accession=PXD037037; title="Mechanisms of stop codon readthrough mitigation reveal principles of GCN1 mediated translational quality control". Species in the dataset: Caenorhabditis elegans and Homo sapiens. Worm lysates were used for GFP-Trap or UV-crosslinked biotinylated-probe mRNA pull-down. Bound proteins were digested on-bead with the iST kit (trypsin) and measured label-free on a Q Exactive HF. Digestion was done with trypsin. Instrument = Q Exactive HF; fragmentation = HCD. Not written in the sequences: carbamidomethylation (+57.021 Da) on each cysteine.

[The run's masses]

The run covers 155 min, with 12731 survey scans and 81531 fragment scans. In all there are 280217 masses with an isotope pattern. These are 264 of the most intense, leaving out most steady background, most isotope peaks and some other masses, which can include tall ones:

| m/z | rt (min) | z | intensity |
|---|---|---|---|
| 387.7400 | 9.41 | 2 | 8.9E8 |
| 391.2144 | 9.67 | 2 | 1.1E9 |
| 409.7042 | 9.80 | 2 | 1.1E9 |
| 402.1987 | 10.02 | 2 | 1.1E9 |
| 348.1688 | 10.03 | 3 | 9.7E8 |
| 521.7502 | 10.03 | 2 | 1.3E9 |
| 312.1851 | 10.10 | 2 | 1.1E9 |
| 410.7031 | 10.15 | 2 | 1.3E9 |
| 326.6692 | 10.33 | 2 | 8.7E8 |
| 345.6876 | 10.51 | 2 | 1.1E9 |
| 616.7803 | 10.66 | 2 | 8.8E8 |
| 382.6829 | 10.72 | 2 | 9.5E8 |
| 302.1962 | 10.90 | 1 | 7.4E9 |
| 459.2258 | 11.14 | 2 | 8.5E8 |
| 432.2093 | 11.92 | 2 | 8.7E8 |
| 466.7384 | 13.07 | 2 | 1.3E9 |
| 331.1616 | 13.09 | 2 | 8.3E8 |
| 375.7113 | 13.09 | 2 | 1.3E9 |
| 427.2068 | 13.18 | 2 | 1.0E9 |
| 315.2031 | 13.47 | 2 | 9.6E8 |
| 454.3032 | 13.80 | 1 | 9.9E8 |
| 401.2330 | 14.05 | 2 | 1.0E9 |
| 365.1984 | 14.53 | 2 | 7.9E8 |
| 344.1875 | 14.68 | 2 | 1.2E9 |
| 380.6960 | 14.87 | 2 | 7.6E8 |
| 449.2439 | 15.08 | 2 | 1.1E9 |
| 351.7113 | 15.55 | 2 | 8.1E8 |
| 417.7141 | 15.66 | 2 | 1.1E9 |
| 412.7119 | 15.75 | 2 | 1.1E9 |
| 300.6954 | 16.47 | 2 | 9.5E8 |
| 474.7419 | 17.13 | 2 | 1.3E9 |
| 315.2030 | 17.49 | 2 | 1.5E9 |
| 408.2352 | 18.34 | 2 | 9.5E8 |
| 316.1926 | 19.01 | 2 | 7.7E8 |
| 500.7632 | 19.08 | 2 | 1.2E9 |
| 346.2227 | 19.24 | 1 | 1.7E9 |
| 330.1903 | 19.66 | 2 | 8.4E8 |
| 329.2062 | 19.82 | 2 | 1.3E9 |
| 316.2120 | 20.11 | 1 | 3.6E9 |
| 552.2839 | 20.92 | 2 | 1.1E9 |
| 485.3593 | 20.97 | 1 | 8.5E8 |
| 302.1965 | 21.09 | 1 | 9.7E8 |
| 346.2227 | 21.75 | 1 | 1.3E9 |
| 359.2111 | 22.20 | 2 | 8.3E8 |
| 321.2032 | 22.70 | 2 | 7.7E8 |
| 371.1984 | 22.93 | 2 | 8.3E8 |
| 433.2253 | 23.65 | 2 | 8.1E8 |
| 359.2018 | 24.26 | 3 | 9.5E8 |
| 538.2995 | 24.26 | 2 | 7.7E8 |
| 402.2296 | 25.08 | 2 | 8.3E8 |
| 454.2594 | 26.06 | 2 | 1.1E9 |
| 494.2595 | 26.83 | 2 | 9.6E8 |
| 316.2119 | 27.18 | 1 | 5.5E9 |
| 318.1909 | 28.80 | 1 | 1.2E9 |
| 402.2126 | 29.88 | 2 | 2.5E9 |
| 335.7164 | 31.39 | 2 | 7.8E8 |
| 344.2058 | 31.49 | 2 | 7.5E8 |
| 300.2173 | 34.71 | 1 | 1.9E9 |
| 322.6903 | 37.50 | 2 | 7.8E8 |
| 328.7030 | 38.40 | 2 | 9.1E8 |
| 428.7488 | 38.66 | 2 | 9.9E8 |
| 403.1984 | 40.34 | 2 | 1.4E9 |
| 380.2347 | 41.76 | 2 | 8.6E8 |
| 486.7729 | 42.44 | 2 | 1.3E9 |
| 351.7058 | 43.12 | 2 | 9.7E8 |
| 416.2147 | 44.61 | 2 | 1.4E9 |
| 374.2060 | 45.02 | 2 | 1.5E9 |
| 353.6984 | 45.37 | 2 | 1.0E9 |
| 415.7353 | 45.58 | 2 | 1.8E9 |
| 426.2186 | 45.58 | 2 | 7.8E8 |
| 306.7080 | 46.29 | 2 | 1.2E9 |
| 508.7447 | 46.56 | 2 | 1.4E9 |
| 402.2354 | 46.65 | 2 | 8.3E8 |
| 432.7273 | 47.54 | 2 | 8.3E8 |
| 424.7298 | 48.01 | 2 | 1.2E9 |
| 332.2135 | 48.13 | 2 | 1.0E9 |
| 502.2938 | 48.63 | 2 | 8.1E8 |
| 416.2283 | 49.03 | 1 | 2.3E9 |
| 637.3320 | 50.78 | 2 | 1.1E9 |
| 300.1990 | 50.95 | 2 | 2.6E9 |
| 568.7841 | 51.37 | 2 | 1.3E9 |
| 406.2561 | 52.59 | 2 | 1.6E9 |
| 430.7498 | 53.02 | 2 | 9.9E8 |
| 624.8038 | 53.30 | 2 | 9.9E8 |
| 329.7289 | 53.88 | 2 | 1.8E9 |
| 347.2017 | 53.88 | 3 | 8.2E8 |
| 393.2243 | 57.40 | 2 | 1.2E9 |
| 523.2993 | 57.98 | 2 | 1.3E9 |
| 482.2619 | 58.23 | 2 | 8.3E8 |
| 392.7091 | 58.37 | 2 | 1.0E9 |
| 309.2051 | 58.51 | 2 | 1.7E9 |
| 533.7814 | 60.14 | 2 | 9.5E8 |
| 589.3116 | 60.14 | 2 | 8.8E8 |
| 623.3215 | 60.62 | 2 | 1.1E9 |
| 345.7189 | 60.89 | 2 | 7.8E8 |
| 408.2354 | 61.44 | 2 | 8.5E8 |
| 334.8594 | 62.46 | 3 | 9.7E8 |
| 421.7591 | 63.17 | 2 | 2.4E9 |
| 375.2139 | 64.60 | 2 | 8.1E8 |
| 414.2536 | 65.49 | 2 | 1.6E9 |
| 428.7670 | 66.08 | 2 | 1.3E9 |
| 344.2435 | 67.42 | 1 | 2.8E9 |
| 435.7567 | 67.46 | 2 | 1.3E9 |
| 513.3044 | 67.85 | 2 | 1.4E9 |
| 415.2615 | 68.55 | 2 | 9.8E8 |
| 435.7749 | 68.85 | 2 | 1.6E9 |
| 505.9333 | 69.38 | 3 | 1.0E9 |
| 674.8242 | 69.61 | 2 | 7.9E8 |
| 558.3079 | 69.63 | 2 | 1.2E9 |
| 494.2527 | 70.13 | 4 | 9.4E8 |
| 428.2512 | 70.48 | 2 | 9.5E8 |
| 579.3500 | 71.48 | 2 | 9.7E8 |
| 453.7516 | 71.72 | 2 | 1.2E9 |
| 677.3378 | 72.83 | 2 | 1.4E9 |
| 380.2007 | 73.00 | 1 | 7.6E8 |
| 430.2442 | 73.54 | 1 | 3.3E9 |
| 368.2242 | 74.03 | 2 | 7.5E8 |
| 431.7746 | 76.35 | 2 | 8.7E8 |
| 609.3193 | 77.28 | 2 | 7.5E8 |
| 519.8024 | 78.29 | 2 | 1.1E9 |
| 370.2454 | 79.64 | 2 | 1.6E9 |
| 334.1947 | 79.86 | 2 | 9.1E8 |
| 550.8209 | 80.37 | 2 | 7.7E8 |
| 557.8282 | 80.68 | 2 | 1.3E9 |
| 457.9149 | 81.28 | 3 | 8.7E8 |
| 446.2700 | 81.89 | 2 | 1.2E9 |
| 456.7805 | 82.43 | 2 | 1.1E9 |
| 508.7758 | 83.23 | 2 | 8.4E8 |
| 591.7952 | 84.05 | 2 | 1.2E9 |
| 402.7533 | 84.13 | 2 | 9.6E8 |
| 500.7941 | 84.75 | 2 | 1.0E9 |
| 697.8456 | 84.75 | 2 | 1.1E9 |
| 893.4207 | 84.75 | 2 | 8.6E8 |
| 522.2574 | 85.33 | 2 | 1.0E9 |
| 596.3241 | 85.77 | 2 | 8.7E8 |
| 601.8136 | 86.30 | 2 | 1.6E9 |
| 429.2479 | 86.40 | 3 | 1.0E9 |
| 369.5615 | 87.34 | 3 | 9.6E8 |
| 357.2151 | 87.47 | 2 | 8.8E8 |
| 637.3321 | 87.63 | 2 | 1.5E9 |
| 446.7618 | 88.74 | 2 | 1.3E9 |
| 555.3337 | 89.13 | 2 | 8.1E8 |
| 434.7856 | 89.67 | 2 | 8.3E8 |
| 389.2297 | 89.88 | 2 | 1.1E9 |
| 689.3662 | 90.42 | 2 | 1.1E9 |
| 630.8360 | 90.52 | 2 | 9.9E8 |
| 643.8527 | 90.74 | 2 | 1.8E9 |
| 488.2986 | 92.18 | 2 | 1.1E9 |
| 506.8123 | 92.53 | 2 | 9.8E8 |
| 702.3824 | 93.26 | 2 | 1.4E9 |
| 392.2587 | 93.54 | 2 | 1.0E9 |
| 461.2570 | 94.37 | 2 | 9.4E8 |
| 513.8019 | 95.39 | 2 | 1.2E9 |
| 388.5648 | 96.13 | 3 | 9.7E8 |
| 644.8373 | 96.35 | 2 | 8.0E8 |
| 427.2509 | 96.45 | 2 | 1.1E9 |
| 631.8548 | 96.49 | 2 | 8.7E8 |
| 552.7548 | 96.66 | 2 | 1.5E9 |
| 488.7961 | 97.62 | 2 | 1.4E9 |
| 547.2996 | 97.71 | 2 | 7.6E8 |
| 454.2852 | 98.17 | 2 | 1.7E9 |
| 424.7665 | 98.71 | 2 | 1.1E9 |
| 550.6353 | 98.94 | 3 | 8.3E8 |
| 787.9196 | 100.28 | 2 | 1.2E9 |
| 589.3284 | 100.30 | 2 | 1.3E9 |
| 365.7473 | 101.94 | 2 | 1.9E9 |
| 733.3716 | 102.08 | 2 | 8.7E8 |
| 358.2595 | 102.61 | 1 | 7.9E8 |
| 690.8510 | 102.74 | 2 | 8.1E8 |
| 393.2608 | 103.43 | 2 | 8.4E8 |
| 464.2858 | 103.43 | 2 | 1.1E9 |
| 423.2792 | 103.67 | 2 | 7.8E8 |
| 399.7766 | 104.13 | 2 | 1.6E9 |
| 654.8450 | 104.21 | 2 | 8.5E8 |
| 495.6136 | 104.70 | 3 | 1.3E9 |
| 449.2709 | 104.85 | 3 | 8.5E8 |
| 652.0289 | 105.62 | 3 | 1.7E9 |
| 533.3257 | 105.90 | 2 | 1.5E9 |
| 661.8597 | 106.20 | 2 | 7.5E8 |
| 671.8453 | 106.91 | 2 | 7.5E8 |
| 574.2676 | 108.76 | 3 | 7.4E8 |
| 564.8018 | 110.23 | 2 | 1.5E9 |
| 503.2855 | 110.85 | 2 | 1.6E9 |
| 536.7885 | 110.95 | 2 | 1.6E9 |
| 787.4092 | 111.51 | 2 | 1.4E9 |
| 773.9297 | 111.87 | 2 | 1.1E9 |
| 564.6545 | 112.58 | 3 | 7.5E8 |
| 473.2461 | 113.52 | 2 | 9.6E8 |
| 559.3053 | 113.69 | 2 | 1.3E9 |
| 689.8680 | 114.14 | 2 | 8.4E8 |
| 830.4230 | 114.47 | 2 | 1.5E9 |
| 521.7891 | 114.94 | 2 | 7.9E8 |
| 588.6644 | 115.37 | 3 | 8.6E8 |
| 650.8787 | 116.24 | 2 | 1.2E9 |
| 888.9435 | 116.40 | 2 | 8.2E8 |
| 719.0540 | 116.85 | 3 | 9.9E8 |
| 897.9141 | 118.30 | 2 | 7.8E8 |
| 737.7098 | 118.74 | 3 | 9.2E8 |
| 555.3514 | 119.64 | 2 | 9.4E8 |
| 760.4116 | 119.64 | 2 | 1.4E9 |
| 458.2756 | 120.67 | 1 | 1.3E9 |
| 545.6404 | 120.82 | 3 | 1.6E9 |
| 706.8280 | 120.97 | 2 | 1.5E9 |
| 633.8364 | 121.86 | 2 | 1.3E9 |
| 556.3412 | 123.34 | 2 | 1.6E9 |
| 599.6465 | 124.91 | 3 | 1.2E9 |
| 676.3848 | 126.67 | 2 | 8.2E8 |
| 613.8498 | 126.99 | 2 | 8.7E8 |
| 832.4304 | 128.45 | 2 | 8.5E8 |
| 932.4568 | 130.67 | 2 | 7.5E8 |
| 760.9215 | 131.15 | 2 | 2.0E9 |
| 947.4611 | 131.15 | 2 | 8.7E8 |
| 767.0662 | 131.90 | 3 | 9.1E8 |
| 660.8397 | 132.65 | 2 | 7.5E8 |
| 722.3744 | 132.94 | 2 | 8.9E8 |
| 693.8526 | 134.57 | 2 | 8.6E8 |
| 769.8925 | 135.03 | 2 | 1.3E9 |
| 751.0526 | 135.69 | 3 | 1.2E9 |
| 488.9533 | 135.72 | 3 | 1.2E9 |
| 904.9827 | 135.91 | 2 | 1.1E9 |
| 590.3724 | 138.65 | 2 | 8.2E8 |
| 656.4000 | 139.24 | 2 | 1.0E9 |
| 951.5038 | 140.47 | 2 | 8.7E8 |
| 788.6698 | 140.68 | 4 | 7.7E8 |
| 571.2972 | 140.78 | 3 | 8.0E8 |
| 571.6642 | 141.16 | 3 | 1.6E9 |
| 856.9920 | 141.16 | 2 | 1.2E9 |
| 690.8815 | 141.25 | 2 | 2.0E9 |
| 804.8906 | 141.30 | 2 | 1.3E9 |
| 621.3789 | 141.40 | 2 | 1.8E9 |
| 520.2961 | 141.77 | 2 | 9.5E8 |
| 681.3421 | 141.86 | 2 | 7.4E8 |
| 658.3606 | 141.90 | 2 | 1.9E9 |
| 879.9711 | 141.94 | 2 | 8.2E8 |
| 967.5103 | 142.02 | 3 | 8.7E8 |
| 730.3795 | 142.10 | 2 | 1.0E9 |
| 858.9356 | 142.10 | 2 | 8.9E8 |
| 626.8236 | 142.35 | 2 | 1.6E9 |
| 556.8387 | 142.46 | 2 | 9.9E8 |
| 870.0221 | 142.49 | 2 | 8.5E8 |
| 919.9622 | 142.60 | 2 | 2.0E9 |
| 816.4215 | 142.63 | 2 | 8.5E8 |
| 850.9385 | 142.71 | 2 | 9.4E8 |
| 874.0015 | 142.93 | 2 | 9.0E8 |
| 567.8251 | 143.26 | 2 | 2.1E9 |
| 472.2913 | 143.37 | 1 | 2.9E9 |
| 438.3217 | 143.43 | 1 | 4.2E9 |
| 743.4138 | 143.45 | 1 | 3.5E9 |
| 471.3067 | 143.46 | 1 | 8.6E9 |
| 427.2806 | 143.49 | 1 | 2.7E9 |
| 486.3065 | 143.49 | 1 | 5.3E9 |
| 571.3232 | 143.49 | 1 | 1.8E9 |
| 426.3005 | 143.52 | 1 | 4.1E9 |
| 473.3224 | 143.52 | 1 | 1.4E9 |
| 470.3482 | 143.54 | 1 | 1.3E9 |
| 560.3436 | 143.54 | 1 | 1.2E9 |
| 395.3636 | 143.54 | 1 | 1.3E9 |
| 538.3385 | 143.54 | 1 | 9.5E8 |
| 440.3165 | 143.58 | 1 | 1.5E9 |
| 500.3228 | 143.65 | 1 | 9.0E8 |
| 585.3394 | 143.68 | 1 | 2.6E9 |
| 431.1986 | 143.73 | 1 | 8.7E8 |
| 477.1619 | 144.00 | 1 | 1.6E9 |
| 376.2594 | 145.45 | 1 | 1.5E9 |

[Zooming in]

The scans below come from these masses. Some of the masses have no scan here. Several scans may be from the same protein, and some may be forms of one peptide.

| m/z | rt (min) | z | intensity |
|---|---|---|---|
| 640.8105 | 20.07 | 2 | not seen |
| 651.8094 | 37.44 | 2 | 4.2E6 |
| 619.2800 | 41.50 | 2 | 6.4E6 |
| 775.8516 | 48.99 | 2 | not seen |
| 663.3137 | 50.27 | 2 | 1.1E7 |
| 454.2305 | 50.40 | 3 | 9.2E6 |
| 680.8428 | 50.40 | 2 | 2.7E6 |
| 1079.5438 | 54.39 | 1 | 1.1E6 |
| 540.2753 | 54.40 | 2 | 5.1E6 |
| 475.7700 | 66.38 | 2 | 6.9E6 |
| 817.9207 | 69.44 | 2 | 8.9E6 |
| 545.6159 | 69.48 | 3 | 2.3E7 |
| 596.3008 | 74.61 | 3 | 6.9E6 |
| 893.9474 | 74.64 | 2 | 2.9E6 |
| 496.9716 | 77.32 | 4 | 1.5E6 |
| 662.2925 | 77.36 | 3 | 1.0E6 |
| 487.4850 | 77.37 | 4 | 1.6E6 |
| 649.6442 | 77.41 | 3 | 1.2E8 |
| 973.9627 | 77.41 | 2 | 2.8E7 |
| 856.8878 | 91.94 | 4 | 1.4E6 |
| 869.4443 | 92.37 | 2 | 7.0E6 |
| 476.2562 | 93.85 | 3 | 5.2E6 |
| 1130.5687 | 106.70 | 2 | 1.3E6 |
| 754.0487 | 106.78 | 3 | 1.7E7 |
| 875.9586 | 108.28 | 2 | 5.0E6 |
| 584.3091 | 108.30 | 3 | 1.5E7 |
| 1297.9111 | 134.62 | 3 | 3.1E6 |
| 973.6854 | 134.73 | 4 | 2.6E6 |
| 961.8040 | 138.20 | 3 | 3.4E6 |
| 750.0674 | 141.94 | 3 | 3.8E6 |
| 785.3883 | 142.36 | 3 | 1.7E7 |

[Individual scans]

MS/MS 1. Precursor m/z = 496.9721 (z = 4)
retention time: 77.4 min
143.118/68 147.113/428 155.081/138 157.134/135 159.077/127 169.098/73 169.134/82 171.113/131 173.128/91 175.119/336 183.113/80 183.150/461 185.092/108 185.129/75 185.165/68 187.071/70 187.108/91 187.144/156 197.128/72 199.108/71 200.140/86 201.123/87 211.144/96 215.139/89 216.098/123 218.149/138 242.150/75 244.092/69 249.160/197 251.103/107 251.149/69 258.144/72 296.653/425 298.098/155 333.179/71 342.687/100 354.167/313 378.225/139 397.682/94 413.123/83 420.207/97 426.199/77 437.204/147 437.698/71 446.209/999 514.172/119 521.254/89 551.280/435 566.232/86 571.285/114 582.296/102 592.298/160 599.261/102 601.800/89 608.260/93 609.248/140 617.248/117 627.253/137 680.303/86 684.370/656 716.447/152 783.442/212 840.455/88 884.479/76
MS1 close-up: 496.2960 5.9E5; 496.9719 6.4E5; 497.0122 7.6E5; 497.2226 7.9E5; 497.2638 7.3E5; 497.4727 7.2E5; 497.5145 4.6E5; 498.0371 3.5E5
Ranked matches:
  CHDTLVVDTATAAATSGEK with a calcium ion in place of two protons (+37.947 Da) (unlocalised) | 0.90
Fragment annotation: y1 147.113, y2-H2O 258.144, y6^2 296.653, b2 298.098, y3 333.179, b3 413.123, y4 420.207, b4 514.172, y5 521.254, y6 592.298, a5 599.261, b5-H2O 609.248, b11-H2O^2 617.248, b5 627.253

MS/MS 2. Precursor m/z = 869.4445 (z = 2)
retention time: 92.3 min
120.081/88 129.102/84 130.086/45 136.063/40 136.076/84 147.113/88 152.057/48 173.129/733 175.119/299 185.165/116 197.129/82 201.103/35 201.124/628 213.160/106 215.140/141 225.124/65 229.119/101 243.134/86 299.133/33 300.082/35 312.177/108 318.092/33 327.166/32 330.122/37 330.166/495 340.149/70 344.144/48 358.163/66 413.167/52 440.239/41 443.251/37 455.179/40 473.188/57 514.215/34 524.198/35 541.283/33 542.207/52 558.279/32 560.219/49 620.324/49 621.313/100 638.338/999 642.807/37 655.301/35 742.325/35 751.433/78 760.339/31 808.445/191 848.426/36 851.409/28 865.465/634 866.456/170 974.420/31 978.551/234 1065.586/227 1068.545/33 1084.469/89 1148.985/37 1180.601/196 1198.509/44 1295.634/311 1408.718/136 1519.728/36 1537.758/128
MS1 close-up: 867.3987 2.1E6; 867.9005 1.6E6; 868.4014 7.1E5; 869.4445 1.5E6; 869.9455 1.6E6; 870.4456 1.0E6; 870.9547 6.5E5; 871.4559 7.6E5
Ranked matches:
  TVEIDDSLGGIPTQHR | 0.99
Fragment annotation: a2 173.129, y1 175.119, b2 201.124, internal EI-CO 215.140, internal EI-H2O 225.124, internal VE 229.119, internal EI 243.134, internal DDS-H2O 300.082, y2 312.177, internal DDS 318.092, internal PTQ 327.166, b3 330.166, internal EID-H2O 340.149, internal IDD 344.144, internal EID 358.163, y3 440.239, b4 443.251, internal EIDD 473.188, y4 541.283, b5 558.279, y5-H2O 620.324, y5-NH3 621.313, y5 638.338, b6-H2O 655.301, b7-H2O 742.325, b7 760.339, y7 808.445, y8 865.465, y9 978.551, y10 1065.586, y11 1180.601, y12 1295.634, y13 1408.718, y14 1537.758

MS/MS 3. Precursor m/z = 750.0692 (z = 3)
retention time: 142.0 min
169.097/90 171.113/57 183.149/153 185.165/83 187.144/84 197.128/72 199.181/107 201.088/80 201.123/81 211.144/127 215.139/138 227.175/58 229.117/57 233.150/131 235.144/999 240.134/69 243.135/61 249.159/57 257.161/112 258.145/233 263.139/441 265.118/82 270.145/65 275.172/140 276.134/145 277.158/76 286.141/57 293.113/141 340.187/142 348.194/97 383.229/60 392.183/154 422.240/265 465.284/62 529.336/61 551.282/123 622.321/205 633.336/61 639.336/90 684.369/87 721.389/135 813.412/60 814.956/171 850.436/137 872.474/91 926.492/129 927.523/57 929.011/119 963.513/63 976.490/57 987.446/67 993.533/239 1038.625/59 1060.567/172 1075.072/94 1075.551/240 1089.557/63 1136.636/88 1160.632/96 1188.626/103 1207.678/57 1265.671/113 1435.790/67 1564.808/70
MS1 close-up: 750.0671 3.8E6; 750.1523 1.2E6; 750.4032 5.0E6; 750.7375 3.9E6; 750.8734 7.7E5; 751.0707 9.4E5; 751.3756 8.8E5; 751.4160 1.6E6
Ranked matches:
  VYELDGLRELPLEVAEFQK | 0.99
Fragment annotation: internal GL 171.113, internal LP-CO 183.149, internal AE 201.088, internal LD-CO 201.123, internal LP 211.144, internal EL-CO 215.139, internal LD 229.117, a2 235.144, internal EL 243.135, y2-H2O 257.161, y2-NH3 258.145, b2 263.139, internal YE-CO 265.118, y2 275.172, internal FQ 276.134, internal LDG 286.141, internal YE 293.113, internal ELP 340.187, b3 392.183, y3 422.240, y4 551.282, y5 622.321, internal PLEVAE 639.336, y6 721.389, y14^2 814.956, y7 850.436, y15^2 872.474, y16^2 929.011, y8 963.513, y17^2 993.533, y9 1060.567, y18^2 1075.072, b9 1075.551, a10 1160.632, b10 1188.626

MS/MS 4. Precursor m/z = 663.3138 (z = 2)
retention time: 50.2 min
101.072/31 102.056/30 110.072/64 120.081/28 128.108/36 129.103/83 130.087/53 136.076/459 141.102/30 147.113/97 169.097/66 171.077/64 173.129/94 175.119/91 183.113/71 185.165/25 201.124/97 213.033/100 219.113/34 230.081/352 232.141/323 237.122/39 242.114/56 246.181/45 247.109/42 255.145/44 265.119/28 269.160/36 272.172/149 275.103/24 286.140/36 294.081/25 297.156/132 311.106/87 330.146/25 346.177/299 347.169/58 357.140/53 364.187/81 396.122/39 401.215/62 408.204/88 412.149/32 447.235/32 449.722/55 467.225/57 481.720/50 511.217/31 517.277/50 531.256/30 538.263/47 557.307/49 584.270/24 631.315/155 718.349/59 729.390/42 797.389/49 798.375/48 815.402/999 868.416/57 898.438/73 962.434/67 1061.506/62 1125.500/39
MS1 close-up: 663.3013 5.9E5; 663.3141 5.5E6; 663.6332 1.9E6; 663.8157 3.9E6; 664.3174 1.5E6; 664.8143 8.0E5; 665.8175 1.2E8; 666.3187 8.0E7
Ranked matches:
  VTYM(ox)PSNGIDGR | 0.99
Fragment annotation: Y immonium 136.076, a2 173.129, y1 175.119, b2-H2O 183.113, b2 201.124, y2 232.141, internal TY-CO 237.122, internal TY-H2O 247.109, internal TY 265.119, internal GID 286.140, internal YM(ox) 311.106, b3-H2O 346.177, y3 347.169, b3 364.187, y8^2 408.204, y9-CH4SO^2 449.722, y9^2 481.720, y5 517.277, internal PSNGID 584.270, y6 631.315, y7 718.349, y8-H2O 797.389, y8-NH3 798.375, y8 815.402, y9-CH4SO 898.438, y9 962.434, y10-CH4SO 1061.506, y10 1125.500

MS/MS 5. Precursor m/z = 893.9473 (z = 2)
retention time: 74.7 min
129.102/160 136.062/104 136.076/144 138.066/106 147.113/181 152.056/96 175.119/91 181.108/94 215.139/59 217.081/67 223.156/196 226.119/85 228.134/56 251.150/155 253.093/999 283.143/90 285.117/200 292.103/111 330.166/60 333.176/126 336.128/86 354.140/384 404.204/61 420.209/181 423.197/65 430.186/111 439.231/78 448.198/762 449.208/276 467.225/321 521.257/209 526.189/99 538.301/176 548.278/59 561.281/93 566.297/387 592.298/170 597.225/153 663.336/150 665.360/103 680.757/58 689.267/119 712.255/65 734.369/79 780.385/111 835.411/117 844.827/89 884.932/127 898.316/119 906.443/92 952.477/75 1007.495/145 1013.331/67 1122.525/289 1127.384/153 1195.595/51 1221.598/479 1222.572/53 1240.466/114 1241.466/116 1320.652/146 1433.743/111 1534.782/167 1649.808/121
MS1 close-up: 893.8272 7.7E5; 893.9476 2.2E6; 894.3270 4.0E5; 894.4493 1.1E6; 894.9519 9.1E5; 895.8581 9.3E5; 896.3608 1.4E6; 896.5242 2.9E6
Against scan 1, this peptide measures about 197.98 Da lighter. Recurring here: scan 1's y1, y3, y4, y5 and y6.
Ranked matches:
  HDTLVVDTATAAATSGEK | 0.99
Fragment annotation: y1-H2O 129.102, y1 147.113, internal TL 215.139, internal DT 217.081, b2 253.093, internal DTL 330.166, y3 333.176, b3-H2O 336.128, b3 354.140, y4 420.209, a4 439.231, b4-H2O 449.208, b4 467.225, y5 521.257, a5 538.301, b5-H2O 548.278, b5 566.297, y6 592.298, y7 663.336, b6 665.360, y8 734.369, b7 780.385, y9 835.411, precursor-H2O^2 884.932, y10 906.443, b9 952.477, y11 1007.495, y12 1122.525, b12 1195.595, y13 1221.598, y14 1320.652, y15 1433.743, y16 1534.782, y17 1649.808

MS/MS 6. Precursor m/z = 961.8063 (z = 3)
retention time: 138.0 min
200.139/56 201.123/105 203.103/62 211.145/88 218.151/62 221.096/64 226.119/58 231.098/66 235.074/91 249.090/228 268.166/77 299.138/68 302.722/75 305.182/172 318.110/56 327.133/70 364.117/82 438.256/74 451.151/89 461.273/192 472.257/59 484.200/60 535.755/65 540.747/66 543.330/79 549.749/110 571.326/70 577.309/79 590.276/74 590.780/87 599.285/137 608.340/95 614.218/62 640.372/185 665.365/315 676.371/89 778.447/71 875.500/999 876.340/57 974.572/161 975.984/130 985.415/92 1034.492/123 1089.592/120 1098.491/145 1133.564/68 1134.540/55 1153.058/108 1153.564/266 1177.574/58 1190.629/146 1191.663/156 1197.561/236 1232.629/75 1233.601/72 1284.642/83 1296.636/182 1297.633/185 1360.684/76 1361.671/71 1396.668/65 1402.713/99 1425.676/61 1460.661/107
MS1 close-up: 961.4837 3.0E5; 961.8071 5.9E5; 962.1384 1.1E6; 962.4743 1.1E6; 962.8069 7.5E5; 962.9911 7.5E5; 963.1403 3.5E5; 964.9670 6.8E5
Ranked matches:
  M(ox)TDGTPTHAGIVVYSM(ox)TDVPLGFGVSAK | 0.99
Fragment annotation: y2-H2O 200.139, y2-NH3 201.123, internal PL 211.145, y2 218.151, a2 221.096, internal SM(ox) 235.074, b2 249.090, internal PLG 268.166, y3 305.182, b3 364.117, y9^2 438.256, internal SM(ox)TD 451.151, y5 461.273, internal PLGFG 472.257, b10-H2O^2 484.200, b11-H2O^2 540.747, b11^2 549.749, internal PLGFGV 571.326, internal PTHAGI 577.309, b12-H2O^2 590.276, b12-H2O^2 isotope 590.780, b12^2 599.285, y6 608.340, y7 665.365, y8 778.447, y9 875.500, y10 974.572, b10 985.415, b11-CH4SO 1034.492, y11 1089.592, b11 1098.491, b12-CH4SO 1133.564, y12 1190.629, b12 1197.561, b13-CH4SO 1232.629, b13 1296.636, b13 isotope 1297.633

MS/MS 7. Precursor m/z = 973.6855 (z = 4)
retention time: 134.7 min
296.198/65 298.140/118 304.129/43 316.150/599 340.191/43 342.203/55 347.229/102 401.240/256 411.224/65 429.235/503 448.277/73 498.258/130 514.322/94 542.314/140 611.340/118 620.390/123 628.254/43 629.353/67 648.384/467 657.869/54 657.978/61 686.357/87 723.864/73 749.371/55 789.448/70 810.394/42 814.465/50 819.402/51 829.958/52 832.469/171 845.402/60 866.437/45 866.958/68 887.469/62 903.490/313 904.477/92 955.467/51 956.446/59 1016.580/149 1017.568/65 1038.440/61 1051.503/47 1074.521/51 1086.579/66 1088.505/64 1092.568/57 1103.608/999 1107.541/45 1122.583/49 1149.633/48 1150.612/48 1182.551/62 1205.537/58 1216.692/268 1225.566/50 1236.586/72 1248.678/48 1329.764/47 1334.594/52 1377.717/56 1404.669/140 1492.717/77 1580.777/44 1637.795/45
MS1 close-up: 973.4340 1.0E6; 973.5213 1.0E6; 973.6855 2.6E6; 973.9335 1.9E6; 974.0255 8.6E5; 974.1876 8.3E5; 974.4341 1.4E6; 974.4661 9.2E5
Ranked matches:
  RPSPPIPSPYGVEDSGFM(ox)SGTPSGPSSDSNQGQGYTFS with an M+1 precursor | 0.55
Fragment annotation: a6 620.390, b6 648.384, b16-NH3^2 810.394, b8-H2O 814.465, b8 832.469, b21^2 1088.505, b12 1248.678, b13 1377.717

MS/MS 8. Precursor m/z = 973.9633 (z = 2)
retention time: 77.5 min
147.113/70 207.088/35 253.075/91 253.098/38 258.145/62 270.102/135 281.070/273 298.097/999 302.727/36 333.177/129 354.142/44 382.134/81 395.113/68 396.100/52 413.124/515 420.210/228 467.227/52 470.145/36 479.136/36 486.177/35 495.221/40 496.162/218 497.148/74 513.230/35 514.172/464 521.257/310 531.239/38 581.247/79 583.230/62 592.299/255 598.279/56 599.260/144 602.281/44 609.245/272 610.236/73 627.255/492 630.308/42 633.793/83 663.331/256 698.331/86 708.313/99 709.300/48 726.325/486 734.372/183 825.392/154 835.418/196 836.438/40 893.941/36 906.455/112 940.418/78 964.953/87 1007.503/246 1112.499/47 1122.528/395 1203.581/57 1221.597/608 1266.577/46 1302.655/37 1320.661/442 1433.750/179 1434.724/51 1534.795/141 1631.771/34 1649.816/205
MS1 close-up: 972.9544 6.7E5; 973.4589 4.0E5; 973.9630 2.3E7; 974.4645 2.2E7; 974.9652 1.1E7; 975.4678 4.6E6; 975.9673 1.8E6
Compared with scan 1, the neutral mass is about 37.95 Da lighter. Shared peaks include that scan's b3, b4, b5, y1, y3, y4, y5 and y6.
Ranked matches:
  CHDTLVVDTATAAATSGEK | 0.99
Fragment annotation: y1 147.113, y2-H2O 258.145, a2 270.102, b2 298.097, y3 333.177, internal HDT 354.142, b3-H2O 395.113, b3 413.124, y4 420.210, internal HDTL 467.227, a4 486.177, b4-H2O 496.162, b4 514.172, y5 521.257, y6 592.299, b11-H2O^2 598.279, a5 599.260, b5-H2O 609.245, b5 627.255, b12-H2O^2 633.793, y7 663.331, a6 698.331, b6-H2O 708.313, b6 726.325, y8 734.372, b7 825.392, y9 835.418, y18^2 893.941, y10 906.455, b8 940.418, precursor-H2O^2 964.953, y11 1007.503, b10 1112.499, y12 1122.528, y13-H2O 1203.581, y13 1221.597, b12-H2O 1266.577, y14-H2O 1302.655, y14 1320.661, y15 1433.750, y16 1534.795, y17 1649.816

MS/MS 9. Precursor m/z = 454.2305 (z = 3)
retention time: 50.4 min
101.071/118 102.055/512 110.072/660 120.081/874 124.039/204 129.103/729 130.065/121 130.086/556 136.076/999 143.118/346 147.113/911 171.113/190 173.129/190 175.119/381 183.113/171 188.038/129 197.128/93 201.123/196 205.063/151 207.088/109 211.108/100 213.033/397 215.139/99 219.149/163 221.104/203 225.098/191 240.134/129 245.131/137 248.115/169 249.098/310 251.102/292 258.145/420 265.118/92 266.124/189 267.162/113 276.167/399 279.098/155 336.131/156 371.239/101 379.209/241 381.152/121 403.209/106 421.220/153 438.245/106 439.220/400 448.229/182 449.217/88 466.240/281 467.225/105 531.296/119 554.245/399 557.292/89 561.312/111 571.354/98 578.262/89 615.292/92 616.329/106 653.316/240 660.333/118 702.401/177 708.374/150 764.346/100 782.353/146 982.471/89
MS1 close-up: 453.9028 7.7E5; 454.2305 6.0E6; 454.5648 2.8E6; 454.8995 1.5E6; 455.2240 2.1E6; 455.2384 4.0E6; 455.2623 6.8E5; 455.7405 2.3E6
Ranked matches:
  IQHSIEVDYEK | 0.99
Fragment annotation: Q immonium 101.071, E immonium 102.055, H immonium 110.072, y1-H2O 129.103, y1-NH3 130.086, Y immonium 136.076, y1 147.113, internal SI-CO 173.129, internal SI-H2O 183.113, internal SI 201.123, internal HS-H2O 207.088, y3-H2O^2 211.108, internal HS 225.098, internal DY-CO 251.102, y2-H2O 258.145, internal QH 266.124, internal DY 279.098, b3 379.209, a4 438.245, y3 439.220, y7^2 448.229, b4-NH3 449.217, b4 466.240, internal HSIE 467.225, y4 554.245, b5-H2O 561.312, y10-H2O^2 615.292, y5 653.316, b6 708.374, y6-H2O 764.346, y6 782.353, y8 982.471

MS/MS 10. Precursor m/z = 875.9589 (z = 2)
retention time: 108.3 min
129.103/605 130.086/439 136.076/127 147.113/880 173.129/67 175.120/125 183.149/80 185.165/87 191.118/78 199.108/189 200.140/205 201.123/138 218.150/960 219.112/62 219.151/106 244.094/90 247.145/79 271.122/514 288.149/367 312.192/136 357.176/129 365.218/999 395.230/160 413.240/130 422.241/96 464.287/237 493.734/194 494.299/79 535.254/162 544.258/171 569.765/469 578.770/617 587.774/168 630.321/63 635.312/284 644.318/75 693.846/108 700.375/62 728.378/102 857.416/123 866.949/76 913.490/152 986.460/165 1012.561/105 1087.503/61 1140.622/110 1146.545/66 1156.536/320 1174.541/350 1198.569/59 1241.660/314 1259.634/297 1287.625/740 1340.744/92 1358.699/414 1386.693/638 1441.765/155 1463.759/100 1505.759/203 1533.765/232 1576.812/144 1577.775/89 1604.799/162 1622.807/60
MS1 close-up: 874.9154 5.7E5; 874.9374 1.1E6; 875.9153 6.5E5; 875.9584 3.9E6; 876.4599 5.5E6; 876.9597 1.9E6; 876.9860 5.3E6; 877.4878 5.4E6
Ranked matches:
  MRPLTEEETSLVFAK | 0.99
Fragment annotation: y1-H2O 129.103, y1-NH3 130.086, y1 147.113, internal FA-CO 191.118, y2-H2O 200.140, y2-NH3 201.123, y2 218.150, internal FA 219.112, internal VF-CO 219.151, internal VF 247.145, b2-NH3 271.122, b2 288.149, internal PLT 312.192, y3 365.218, y4 464.287, b8^2 493.734, b9-H2O^2 535.254, b9^2 544.258, b10-H2O^2 578.770, b10^2 587.774, b11-H2O^2 635.312, b11^2 644.318, b12^2 693.846, b6 728.378, b7 857.416, precursor-H2O^2 866.949, b8 986.460, b9 1087.503, a10 1146.545, b10-H2O 1156.536, b10 1174.541, a11 1259.634, b11 1287.625, a12 1358.699, b12 1386.693, y13 1463.759, a13 1505.759, b13 1533.765, a14 1576.812, b14 1604.799

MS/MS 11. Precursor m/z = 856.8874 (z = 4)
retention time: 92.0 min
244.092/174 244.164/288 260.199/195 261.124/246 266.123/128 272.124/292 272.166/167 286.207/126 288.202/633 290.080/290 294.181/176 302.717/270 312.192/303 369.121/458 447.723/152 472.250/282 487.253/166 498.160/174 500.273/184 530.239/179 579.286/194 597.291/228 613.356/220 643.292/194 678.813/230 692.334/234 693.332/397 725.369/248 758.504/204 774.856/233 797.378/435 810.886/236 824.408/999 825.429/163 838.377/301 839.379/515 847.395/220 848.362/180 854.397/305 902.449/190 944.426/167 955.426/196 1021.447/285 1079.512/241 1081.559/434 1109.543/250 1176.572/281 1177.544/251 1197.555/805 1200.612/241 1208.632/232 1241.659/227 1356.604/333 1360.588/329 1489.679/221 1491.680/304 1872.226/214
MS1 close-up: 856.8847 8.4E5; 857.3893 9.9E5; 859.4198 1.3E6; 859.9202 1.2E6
Ranked matches: no confident match

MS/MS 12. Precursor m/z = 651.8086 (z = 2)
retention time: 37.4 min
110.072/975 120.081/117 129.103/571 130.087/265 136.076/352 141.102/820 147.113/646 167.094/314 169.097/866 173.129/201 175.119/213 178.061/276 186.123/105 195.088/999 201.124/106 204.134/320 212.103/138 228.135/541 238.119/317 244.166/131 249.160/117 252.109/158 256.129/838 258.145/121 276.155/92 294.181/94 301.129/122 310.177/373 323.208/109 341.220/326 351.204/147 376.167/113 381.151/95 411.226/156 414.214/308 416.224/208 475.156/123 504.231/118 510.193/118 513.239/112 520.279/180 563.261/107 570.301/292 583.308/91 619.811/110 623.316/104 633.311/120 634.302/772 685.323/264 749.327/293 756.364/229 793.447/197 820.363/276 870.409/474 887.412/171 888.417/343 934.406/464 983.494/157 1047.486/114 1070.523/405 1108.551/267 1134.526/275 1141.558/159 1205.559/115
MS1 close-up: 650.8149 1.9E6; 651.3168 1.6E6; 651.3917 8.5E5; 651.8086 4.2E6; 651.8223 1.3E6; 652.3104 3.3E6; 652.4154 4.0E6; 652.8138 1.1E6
Ranked matches:
  PASLNADAM(ox)GPSR | 0.98
Fragment annotation: a2 141.102, b2 169.097, y1 175.119, a3 228.135, b3-H2O 238.119, b3 256.129, b4-H2O 351.204, y4 416.224, y5 563.261, y6-CH4SO 570.301, precursor-CH4SO^2 619.811, y6 634.302, y7-CH4SO 685.323, y7 749.327, y8-CH4SO 756.364, y8 820.363, y9-CH4SO 870.409, y9 934.406, y10-CH4SO 983.494, y10 1047.486, y11-CH4SO 1070.523, y11 1134.526, y12-CH4SO 1141.558, y12 1205.559

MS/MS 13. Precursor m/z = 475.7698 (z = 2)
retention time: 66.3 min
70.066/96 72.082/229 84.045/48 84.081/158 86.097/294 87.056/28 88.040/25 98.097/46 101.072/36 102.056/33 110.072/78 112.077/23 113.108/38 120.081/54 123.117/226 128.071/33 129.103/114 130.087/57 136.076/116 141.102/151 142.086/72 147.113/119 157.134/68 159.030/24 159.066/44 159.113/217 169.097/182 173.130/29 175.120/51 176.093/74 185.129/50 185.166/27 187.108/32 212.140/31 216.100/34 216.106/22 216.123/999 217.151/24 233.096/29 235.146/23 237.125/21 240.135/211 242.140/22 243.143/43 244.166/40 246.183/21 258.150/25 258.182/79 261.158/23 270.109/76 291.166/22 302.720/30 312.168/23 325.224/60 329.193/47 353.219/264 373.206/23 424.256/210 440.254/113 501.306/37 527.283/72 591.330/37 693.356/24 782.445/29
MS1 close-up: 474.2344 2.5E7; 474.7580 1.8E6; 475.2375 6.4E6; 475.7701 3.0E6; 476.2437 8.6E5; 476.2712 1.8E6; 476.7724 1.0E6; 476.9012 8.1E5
Ranked matches:
  KPPTPGPEK | 0.30
Fragment annotation: P immonium 70.066, E-H2O immonium 84.045, K-NH3 immonium 84.081, E immonium 102.056, y1-H2O 129.103, y1-NH3 130.087, y1 147.113, b5^2 261.158, b7-H2O^2 329.193, y3 373.206, b4 424.256, y5 527.283

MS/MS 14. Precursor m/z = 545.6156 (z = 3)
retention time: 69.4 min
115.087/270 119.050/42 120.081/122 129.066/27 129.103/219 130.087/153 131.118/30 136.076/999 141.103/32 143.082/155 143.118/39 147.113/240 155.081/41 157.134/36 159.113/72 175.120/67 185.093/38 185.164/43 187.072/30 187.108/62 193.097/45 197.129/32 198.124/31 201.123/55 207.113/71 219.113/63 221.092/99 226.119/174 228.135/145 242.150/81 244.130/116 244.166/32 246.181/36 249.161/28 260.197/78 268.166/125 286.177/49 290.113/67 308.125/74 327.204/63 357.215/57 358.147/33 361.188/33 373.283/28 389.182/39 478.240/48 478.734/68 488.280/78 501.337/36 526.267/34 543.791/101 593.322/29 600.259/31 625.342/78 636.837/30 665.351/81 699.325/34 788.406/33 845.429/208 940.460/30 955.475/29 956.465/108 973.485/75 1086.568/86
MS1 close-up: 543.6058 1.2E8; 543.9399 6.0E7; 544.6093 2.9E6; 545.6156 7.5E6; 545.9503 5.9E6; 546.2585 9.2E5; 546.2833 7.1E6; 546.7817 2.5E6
Ranked matches:
  AAYGSVLQGYHNQVK | 0.99
Fragment annotation: a2 115.087, y1-H2O 129.103, y1-NH3 130.087, Y immonium 136.076, b2 143.082, y1 147.113, internal SV-CO 159.113, internal SV 187.108, internal YG-CO 193.097, internal YG 221.092, internal GSV-H2O 226.119, internal QV 228.135, internal LQ 242.150, internal GSV 244.130, y2 246.181, internal YGS-H2O 290.113, internal YGS 308.125, y3-NH3 357.215, y8-NH3^2 478.734, y4 488.280, y9^2 543.791, y10^2 593.322, y5 625.342, y11^2 636.837, y12^2 665.351, y6 788.406, y7 845.429, y8-NH3 956.465, y8 973.485, y9 1086.568

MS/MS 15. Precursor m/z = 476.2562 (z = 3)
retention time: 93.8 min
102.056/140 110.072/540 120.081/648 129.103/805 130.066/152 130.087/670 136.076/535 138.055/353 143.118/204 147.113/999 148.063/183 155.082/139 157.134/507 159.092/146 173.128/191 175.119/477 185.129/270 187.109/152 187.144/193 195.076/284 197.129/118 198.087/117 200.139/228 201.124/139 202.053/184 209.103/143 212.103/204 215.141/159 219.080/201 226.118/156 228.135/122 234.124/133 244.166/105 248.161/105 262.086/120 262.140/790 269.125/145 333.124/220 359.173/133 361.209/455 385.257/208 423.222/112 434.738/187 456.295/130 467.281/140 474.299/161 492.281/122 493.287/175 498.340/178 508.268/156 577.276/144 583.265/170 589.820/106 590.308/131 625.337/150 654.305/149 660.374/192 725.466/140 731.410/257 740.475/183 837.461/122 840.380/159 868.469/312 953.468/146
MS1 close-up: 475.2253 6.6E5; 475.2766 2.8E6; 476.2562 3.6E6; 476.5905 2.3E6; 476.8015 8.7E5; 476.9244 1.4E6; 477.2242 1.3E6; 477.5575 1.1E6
Ranked matches:
  IAM(ox)NIHAWIVDK | 0.99
Fragment annotation: H immonium 110.072, y1-H2O 129.103, y1-NH3 130.087, y1 147.113, a2 157.134, W immonium 159.092, b2 185.129, y2 262.140, internal AM(ox)N 333.124, y3 361.209, y7^2 434.738, internal IHAW 508.268, y5 660.374, y6 731.410, y7 868.469, b8 953.468

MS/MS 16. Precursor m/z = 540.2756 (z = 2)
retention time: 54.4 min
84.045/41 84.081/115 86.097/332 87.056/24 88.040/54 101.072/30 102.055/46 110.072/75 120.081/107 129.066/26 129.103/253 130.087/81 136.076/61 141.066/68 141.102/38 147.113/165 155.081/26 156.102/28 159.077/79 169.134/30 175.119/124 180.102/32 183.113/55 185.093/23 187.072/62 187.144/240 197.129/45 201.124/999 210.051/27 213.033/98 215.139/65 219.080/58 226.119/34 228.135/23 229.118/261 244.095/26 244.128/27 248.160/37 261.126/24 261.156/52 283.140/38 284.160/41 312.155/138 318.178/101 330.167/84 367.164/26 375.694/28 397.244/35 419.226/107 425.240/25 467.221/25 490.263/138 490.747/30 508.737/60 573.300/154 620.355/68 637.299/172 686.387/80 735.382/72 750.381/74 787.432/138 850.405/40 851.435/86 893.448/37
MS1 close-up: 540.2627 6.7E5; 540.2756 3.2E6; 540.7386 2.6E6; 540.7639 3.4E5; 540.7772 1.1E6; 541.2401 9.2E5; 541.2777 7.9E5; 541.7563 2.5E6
Ranked matches:
  DLTLM(ox)ATGNK | 0.99
Fragment annotation: K-NH3 immonium 84.081, L/I immonium 86.097, N immonium 87.056, a1 88.040, y1-H2O 129.103, y1-NH3 130.087, internal TG-H2O 141.066, y1 147.113, internal TG 159.077, internal LT-CO 187.144, internal LT-H2O 197.129, a2 201.124, internal LT 215.139, internal M(ox)A 219.080, b2 229.118, y2-NH3 244.128, internal LM(ox) 261.126, y2 261.156, b3-H2O 312.155, y3 318.178, b3 330.167, y7^2 375.694, y4 419.226, b4-H2O 425.240, y5 490.263, y6-CH4SO 573.300, y6 637.299, y7-CH4SO 686.387, y7 750.381, y8-CH4SO 787.432, y8 851.435

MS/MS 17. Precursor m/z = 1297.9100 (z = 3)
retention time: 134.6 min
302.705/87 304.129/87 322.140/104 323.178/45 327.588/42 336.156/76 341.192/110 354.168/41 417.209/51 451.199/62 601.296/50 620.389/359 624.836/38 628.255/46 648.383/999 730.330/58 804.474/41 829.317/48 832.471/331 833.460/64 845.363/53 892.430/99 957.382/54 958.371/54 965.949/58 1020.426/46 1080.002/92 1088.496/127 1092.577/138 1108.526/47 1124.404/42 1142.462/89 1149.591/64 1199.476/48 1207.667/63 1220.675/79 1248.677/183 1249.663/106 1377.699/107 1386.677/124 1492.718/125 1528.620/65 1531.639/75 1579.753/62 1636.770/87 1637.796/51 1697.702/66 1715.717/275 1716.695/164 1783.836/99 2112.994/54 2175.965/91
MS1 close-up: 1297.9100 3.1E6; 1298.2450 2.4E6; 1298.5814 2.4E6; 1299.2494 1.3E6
Ranked matches:
  RPSPPIPSPYGVEDSGFM(ox)SGTPSGPSSDSNQGQGYTFS with an M+1 precursor | 0.80
Fragment annotation: internal GYT-H2O 304.129, internal GYT 322.140, b3-H2O 323.178, y3-H2O 336.156, b3 341.192, y3 354.168, internal PYGV 417.209, internal PSPYGV 601.296, a6 620.389, b12^2 624.836, b6 648.383, b8 832.471, b17^2 892.430, b18^2 965.949, b21-NH3^2 1080.002, b21^2 1088.496, b10 1092.577, b11 1149.591, a12 1220.675, b12 1248.677, b13 1377.699, b14 1492.718, y15 1531.639, b15 1579.753, b16 1636.770, y17-H2O 1697.702, y17 1715.717, b17 1783.836, b21 2175.965

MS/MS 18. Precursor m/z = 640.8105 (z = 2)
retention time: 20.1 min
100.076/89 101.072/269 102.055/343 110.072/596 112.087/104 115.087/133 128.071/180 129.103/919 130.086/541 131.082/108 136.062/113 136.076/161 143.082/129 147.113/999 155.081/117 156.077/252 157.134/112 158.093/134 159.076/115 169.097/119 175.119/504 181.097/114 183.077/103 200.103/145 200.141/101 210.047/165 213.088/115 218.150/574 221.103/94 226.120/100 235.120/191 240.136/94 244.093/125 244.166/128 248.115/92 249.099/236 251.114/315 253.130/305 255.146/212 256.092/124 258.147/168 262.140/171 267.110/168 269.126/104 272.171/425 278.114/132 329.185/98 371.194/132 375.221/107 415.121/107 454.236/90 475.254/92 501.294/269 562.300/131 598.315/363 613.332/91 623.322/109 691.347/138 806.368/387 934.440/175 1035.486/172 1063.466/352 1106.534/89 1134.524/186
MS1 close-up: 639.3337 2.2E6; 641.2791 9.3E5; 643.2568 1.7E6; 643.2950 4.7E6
Ranked matches:
  RLYEEDQEAK | 0.99
Fragment annotation: Q immonium 101.072, E immonium 102.055, R-NH3 immonium 112.087, y1-H2O 129.103, y1-NH3 130.086, Y immonium 136.076, y1 147.113, y2-H2O 200.141, y2 218.150, y3-H2O 329.185, y4 475.254, b4 562.300, b5 691.347, b6 806.368, b7 934.440, b8 1063.466, b9 1134.524

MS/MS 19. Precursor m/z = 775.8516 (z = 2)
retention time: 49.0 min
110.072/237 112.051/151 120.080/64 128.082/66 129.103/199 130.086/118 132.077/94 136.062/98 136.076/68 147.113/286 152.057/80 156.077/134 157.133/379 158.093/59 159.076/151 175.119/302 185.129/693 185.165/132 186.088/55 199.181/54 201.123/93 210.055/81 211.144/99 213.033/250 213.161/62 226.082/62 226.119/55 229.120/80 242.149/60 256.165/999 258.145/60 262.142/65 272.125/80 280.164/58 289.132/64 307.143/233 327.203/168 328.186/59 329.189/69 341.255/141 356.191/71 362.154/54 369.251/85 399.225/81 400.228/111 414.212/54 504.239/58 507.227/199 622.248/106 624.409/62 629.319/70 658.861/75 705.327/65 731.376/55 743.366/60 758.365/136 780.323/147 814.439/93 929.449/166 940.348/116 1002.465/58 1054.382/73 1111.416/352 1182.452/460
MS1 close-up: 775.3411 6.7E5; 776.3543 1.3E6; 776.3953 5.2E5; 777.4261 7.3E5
Ranked matches:
  LAAIAGNCGTDAECK | 0.99
Fragment annotation: y1-H2O 129.103, y1-NH3 130.086, y1 147.113, a2 157.133, internal GT 159.076, b2 185.129, internal IAG 242.149, b3 256.165, y2-H2O 289.132, y2 307.143, internal AAIA 327.203, a4 341.255, internal IAGN 356.191, b4 369.251, y4 507.227, y5 622.248, y7 780.323, b10 929.449, y8 940.348, y10 1111.416, y11 1182.452

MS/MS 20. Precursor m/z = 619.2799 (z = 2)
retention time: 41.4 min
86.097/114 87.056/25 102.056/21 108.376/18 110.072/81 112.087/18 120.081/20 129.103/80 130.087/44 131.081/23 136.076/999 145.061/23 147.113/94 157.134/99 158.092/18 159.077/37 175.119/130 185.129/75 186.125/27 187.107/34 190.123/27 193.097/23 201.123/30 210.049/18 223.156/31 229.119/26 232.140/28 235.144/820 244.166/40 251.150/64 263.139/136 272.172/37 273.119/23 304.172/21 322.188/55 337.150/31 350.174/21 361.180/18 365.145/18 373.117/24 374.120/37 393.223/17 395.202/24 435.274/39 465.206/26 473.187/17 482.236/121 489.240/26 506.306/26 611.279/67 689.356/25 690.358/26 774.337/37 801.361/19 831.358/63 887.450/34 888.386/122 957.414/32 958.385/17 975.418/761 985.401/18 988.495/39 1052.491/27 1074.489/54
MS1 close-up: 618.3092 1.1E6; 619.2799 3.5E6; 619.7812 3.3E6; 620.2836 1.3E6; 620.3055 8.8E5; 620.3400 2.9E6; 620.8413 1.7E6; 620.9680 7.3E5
Ranked matches:
  YVSGGYESGYR | 0.99
Fragment annotation: E immonium 102.056, R-NH3 immonium 112.087, Y immonium 136.076, internal SG 145.061, y1-NH3 158.092, y1 175.119, internal VS 187.107, a2 235.144, b2 263.139, b3 350.174, internal SGGY 365.145, y3 395.202, y4-NH3 465.206, y4 482.236, y5 611.279, y6 774.337, y7 831.358, y8 888.386, y9-H2O 957.414, y9-NH3 958.385, y9 975.418, y10 1074.489

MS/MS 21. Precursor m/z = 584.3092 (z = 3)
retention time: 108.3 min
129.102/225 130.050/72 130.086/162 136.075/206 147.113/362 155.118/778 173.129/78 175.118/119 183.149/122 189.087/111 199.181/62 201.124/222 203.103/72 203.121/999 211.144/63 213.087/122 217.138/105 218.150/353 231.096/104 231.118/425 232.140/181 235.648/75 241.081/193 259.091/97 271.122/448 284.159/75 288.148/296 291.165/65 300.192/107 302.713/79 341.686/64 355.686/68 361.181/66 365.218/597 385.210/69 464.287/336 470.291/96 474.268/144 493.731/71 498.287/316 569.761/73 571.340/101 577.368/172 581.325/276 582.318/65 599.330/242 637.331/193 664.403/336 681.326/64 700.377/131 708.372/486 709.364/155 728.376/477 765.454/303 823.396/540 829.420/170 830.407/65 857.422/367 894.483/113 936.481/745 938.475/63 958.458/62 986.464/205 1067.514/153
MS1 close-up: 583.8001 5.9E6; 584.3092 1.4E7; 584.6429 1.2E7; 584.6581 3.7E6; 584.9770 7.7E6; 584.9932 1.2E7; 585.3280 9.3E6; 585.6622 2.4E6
The same neutral mass as scan 10, at another charge and at about the same time. Recurring here: that scan's b6, b7, b8, b8^2, y1, y2, y3 and y4.
Ranked matches:
  MRPLTEEETSLVFAK | 0.99
Fragment annotation: y1-H2O 129.102, y1-NH3 130.086, y1 147.113, internal PL-CO 183.149, internal TS 189.087, y2-NH3 201.124, internal TE-CO 203.103, internal PL 211.144, internal TE-H2O 213.087, y2 218.150, internal TE 231.096, internal EE-H2O 241.081, internal EE 259.091, b2-NH3 271.122, b2 288.148, b5-H2O^2 291.165, internal SLV 300.192, b6-H2O^2 355.686, y3 365.218, y4 464.287, a4 470.291, b8^2 493.731, b4 498.287, a5 571.340, y5 577.368, b5-H2O 581.325, b5 599.330, y6 664.403, a6 700.377, b6 728.376, y7 765.454, a7 829.420, b7 857.422, y8 894.483, b8 986.464

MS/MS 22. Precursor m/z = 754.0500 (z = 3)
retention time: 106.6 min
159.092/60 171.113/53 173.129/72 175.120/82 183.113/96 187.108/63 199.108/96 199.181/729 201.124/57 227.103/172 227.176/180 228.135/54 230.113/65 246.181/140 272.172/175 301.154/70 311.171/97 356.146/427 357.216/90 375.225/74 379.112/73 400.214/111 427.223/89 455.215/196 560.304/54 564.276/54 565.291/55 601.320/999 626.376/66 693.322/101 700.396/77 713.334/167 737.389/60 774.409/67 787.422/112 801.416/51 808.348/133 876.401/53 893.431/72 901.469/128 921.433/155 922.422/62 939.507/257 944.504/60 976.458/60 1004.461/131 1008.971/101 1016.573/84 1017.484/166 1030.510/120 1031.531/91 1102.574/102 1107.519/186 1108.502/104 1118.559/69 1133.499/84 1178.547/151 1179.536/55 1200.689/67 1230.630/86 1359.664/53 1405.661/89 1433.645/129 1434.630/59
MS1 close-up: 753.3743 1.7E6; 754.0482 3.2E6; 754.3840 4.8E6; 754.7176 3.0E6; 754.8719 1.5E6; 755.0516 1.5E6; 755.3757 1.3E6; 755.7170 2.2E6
Ranked matches:
  LIGWRPTDYQENSVPEEVK | 0.99
Fragment annotation: W immonium 159.092, internal IG 171.113, internal SV 187.108, internal PT 199.108, a2 199.181, internal PE 227.103, b2 227.176, y2 246.181, internal NSV 301.154, internal PEE 356.146, y3-H2O 357.216, y3 375.225, internal VPEE 455.215, y5 601.320, b5 626.376, y6 700.396, y7 787.422, y8 901.469, b8 939.507, y17-NH3^2 1008.971, y17^2 1017.484, y9 1030.510, b9 1102.574, b10 1230.630, b11 1359.664

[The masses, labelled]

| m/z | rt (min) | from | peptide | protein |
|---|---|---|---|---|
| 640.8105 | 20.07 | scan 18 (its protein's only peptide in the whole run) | RLYEEDQEAK | R74.7 (rests on one peptide) |
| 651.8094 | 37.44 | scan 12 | PASLNADAM(ox)GPSR | cps-6 |
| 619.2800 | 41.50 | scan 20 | YVSGGYESGYR | gsnl-1 |
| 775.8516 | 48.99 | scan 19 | LAAIAGNCGTDAECK | Disease resistance R13L4/SHOC-2-like LRR domain-containing protein (Q95ZS5) |
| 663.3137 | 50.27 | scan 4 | VTYM(ox)PSNGIDGR | nkb-1 |
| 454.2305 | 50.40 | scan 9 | IQHSIEVDYEK | igdb-2 |
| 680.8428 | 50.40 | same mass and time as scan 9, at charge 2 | IQHSIEVDYEK | igdb-2 |
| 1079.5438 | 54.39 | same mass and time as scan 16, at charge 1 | DLTLM(ox)ATGNK | Disease resistance R13L4/SHOC-2-like LRR domain-containing protein (Q95ZS5) |
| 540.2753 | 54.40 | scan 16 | DLTLM(ox)ATGNK | Disease resistance R13L4/SHOC-2-like LRR domain-containing protein (Q95ZS5) |
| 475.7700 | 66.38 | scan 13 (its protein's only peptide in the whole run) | KPPTPGPEK (only a guess) | C15orf39, if the peptide is right (rests on one peptide) |
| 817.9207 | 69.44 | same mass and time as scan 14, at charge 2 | AAYGSVLQGYHNQVK | Disease resistance R13L4/SHOC-2-like LRR domain-containing protein (Q95ZS5) |
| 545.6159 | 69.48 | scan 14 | AAYGSVLQGYHNQVK | Disease resistance R13L4/SHOC-2-like LRR domain-containing protein (Q95ZS5) |
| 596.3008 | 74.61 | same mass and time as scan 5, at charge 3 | HDTLVVDTATAAATSGEK | rps-27A |
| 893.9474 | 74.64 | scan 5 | HDTLVVDTATAAATSGEK | rps-27A |
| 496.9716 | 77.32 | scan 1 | CHDTLVVDTATAAATSGEK with a calcium ion in place of two protons (+37.947 Da) (unlocalised) | rps-27A |
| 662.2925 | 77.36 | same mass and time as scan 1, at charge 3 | CHDTLVVDTATAAATSGEK, carrying a calcium ion in place of two protons (+37.947 Da) at an undetermined site | rps-27A |
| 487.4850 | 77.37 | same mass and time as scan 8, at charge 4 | CHDTLVVDTATAAATSGEK | rps-27A |
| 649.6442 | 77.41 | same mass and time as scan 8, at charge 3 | CHDTLVVDTATAAATSGEK | rps-27A |
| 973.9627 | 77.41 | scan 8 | CHDTLVVDTATAAATSGEK | rps-27A |
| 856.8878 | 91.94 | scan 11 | unlabelled | - |
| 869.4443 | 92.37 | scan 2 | TVEIDDSLGGIPTQHR | gsnl-1 |
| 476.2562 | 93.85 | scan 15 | IAM(ox)NIHAWIVDK | Disease resistance R13L4/SHOC-2-like LRR domain-containing protein (Q95ZS5) |
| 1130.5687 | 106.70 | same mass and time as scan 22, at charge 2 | LIGWRPTDYQENSVPEEVK | nkb-1 |
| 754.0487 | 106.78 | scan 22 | LIGWRPTDYQENSVPEEVK | nkb-1 |
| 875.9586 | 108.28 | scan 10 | MRPLTEEETSLVFAK | C43E11.9 |
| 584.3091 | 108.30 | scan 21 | MRPLTEEETSLVFAK | C43E11.9 |
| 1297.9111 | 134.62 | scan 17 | RPSPPIPSPYGVEDSGFM(ox)SGTPSGPSSDSNQGQGYTFS with an M+1 precursor (uncertain) | OCIA domain-containing protein (O01572), if the peptide is right |
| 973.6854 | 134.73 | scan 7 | RPSPPIPSPYGVEDSGFM(ox)SGTPSGPSSDSNQGQGYTFS with an M+1 precursor (uncertain) | OCIA domain-containing protein (O01572), if the peptide is right |
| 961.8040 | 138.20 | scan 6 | M(ox)TDGTPTHAGIVVYSM(ox)TDVPLGFGVSAK | C43E11.9 |
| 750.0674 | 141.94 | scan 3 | VYELDGLRELPLEVAEFQK | ubh-4 |
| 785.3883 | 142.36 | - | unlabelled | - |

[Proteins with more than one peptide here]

- Scans 1, 5 and 8: 2 peptides of Ubiquitin-like protein 1-ribosomal protein eS31 fusion protein (rps-27A, P37165). These scans cover residues 138-156 of its 163 residues.
- Scans 2 and 20: 2 peptides of Gelsolin-like protein 1 (gsnl-1, Q21253). These scans cover residues 79-94 and 114-124 of its 475 residues.
- Scans 4 and 22: 2 peptides of Sodium/potassium-transporting ATPase subunit beta-1 (nkb-1, Q93235). These scans cover residues 198-216 and 242-253 of its 320 residues.
- Scans 6, 10 and 21: 2 peptides of 60S ribosome subunit biogenesis protein NIP7 homolog (C43E11.9, P91154). These scans cover residues 1-15 and 121-148 of its 180 residues.
- Scans 14, 15, 16 and 19: 4 peptides of Disease resistance R13L4/SHOC-2-like LRR domain-containing protein (CELE_F56A8.3, Q95ZS5). These scans cover residues 123-137, 286-295, 306-320 and 349-360 of its 444 residues.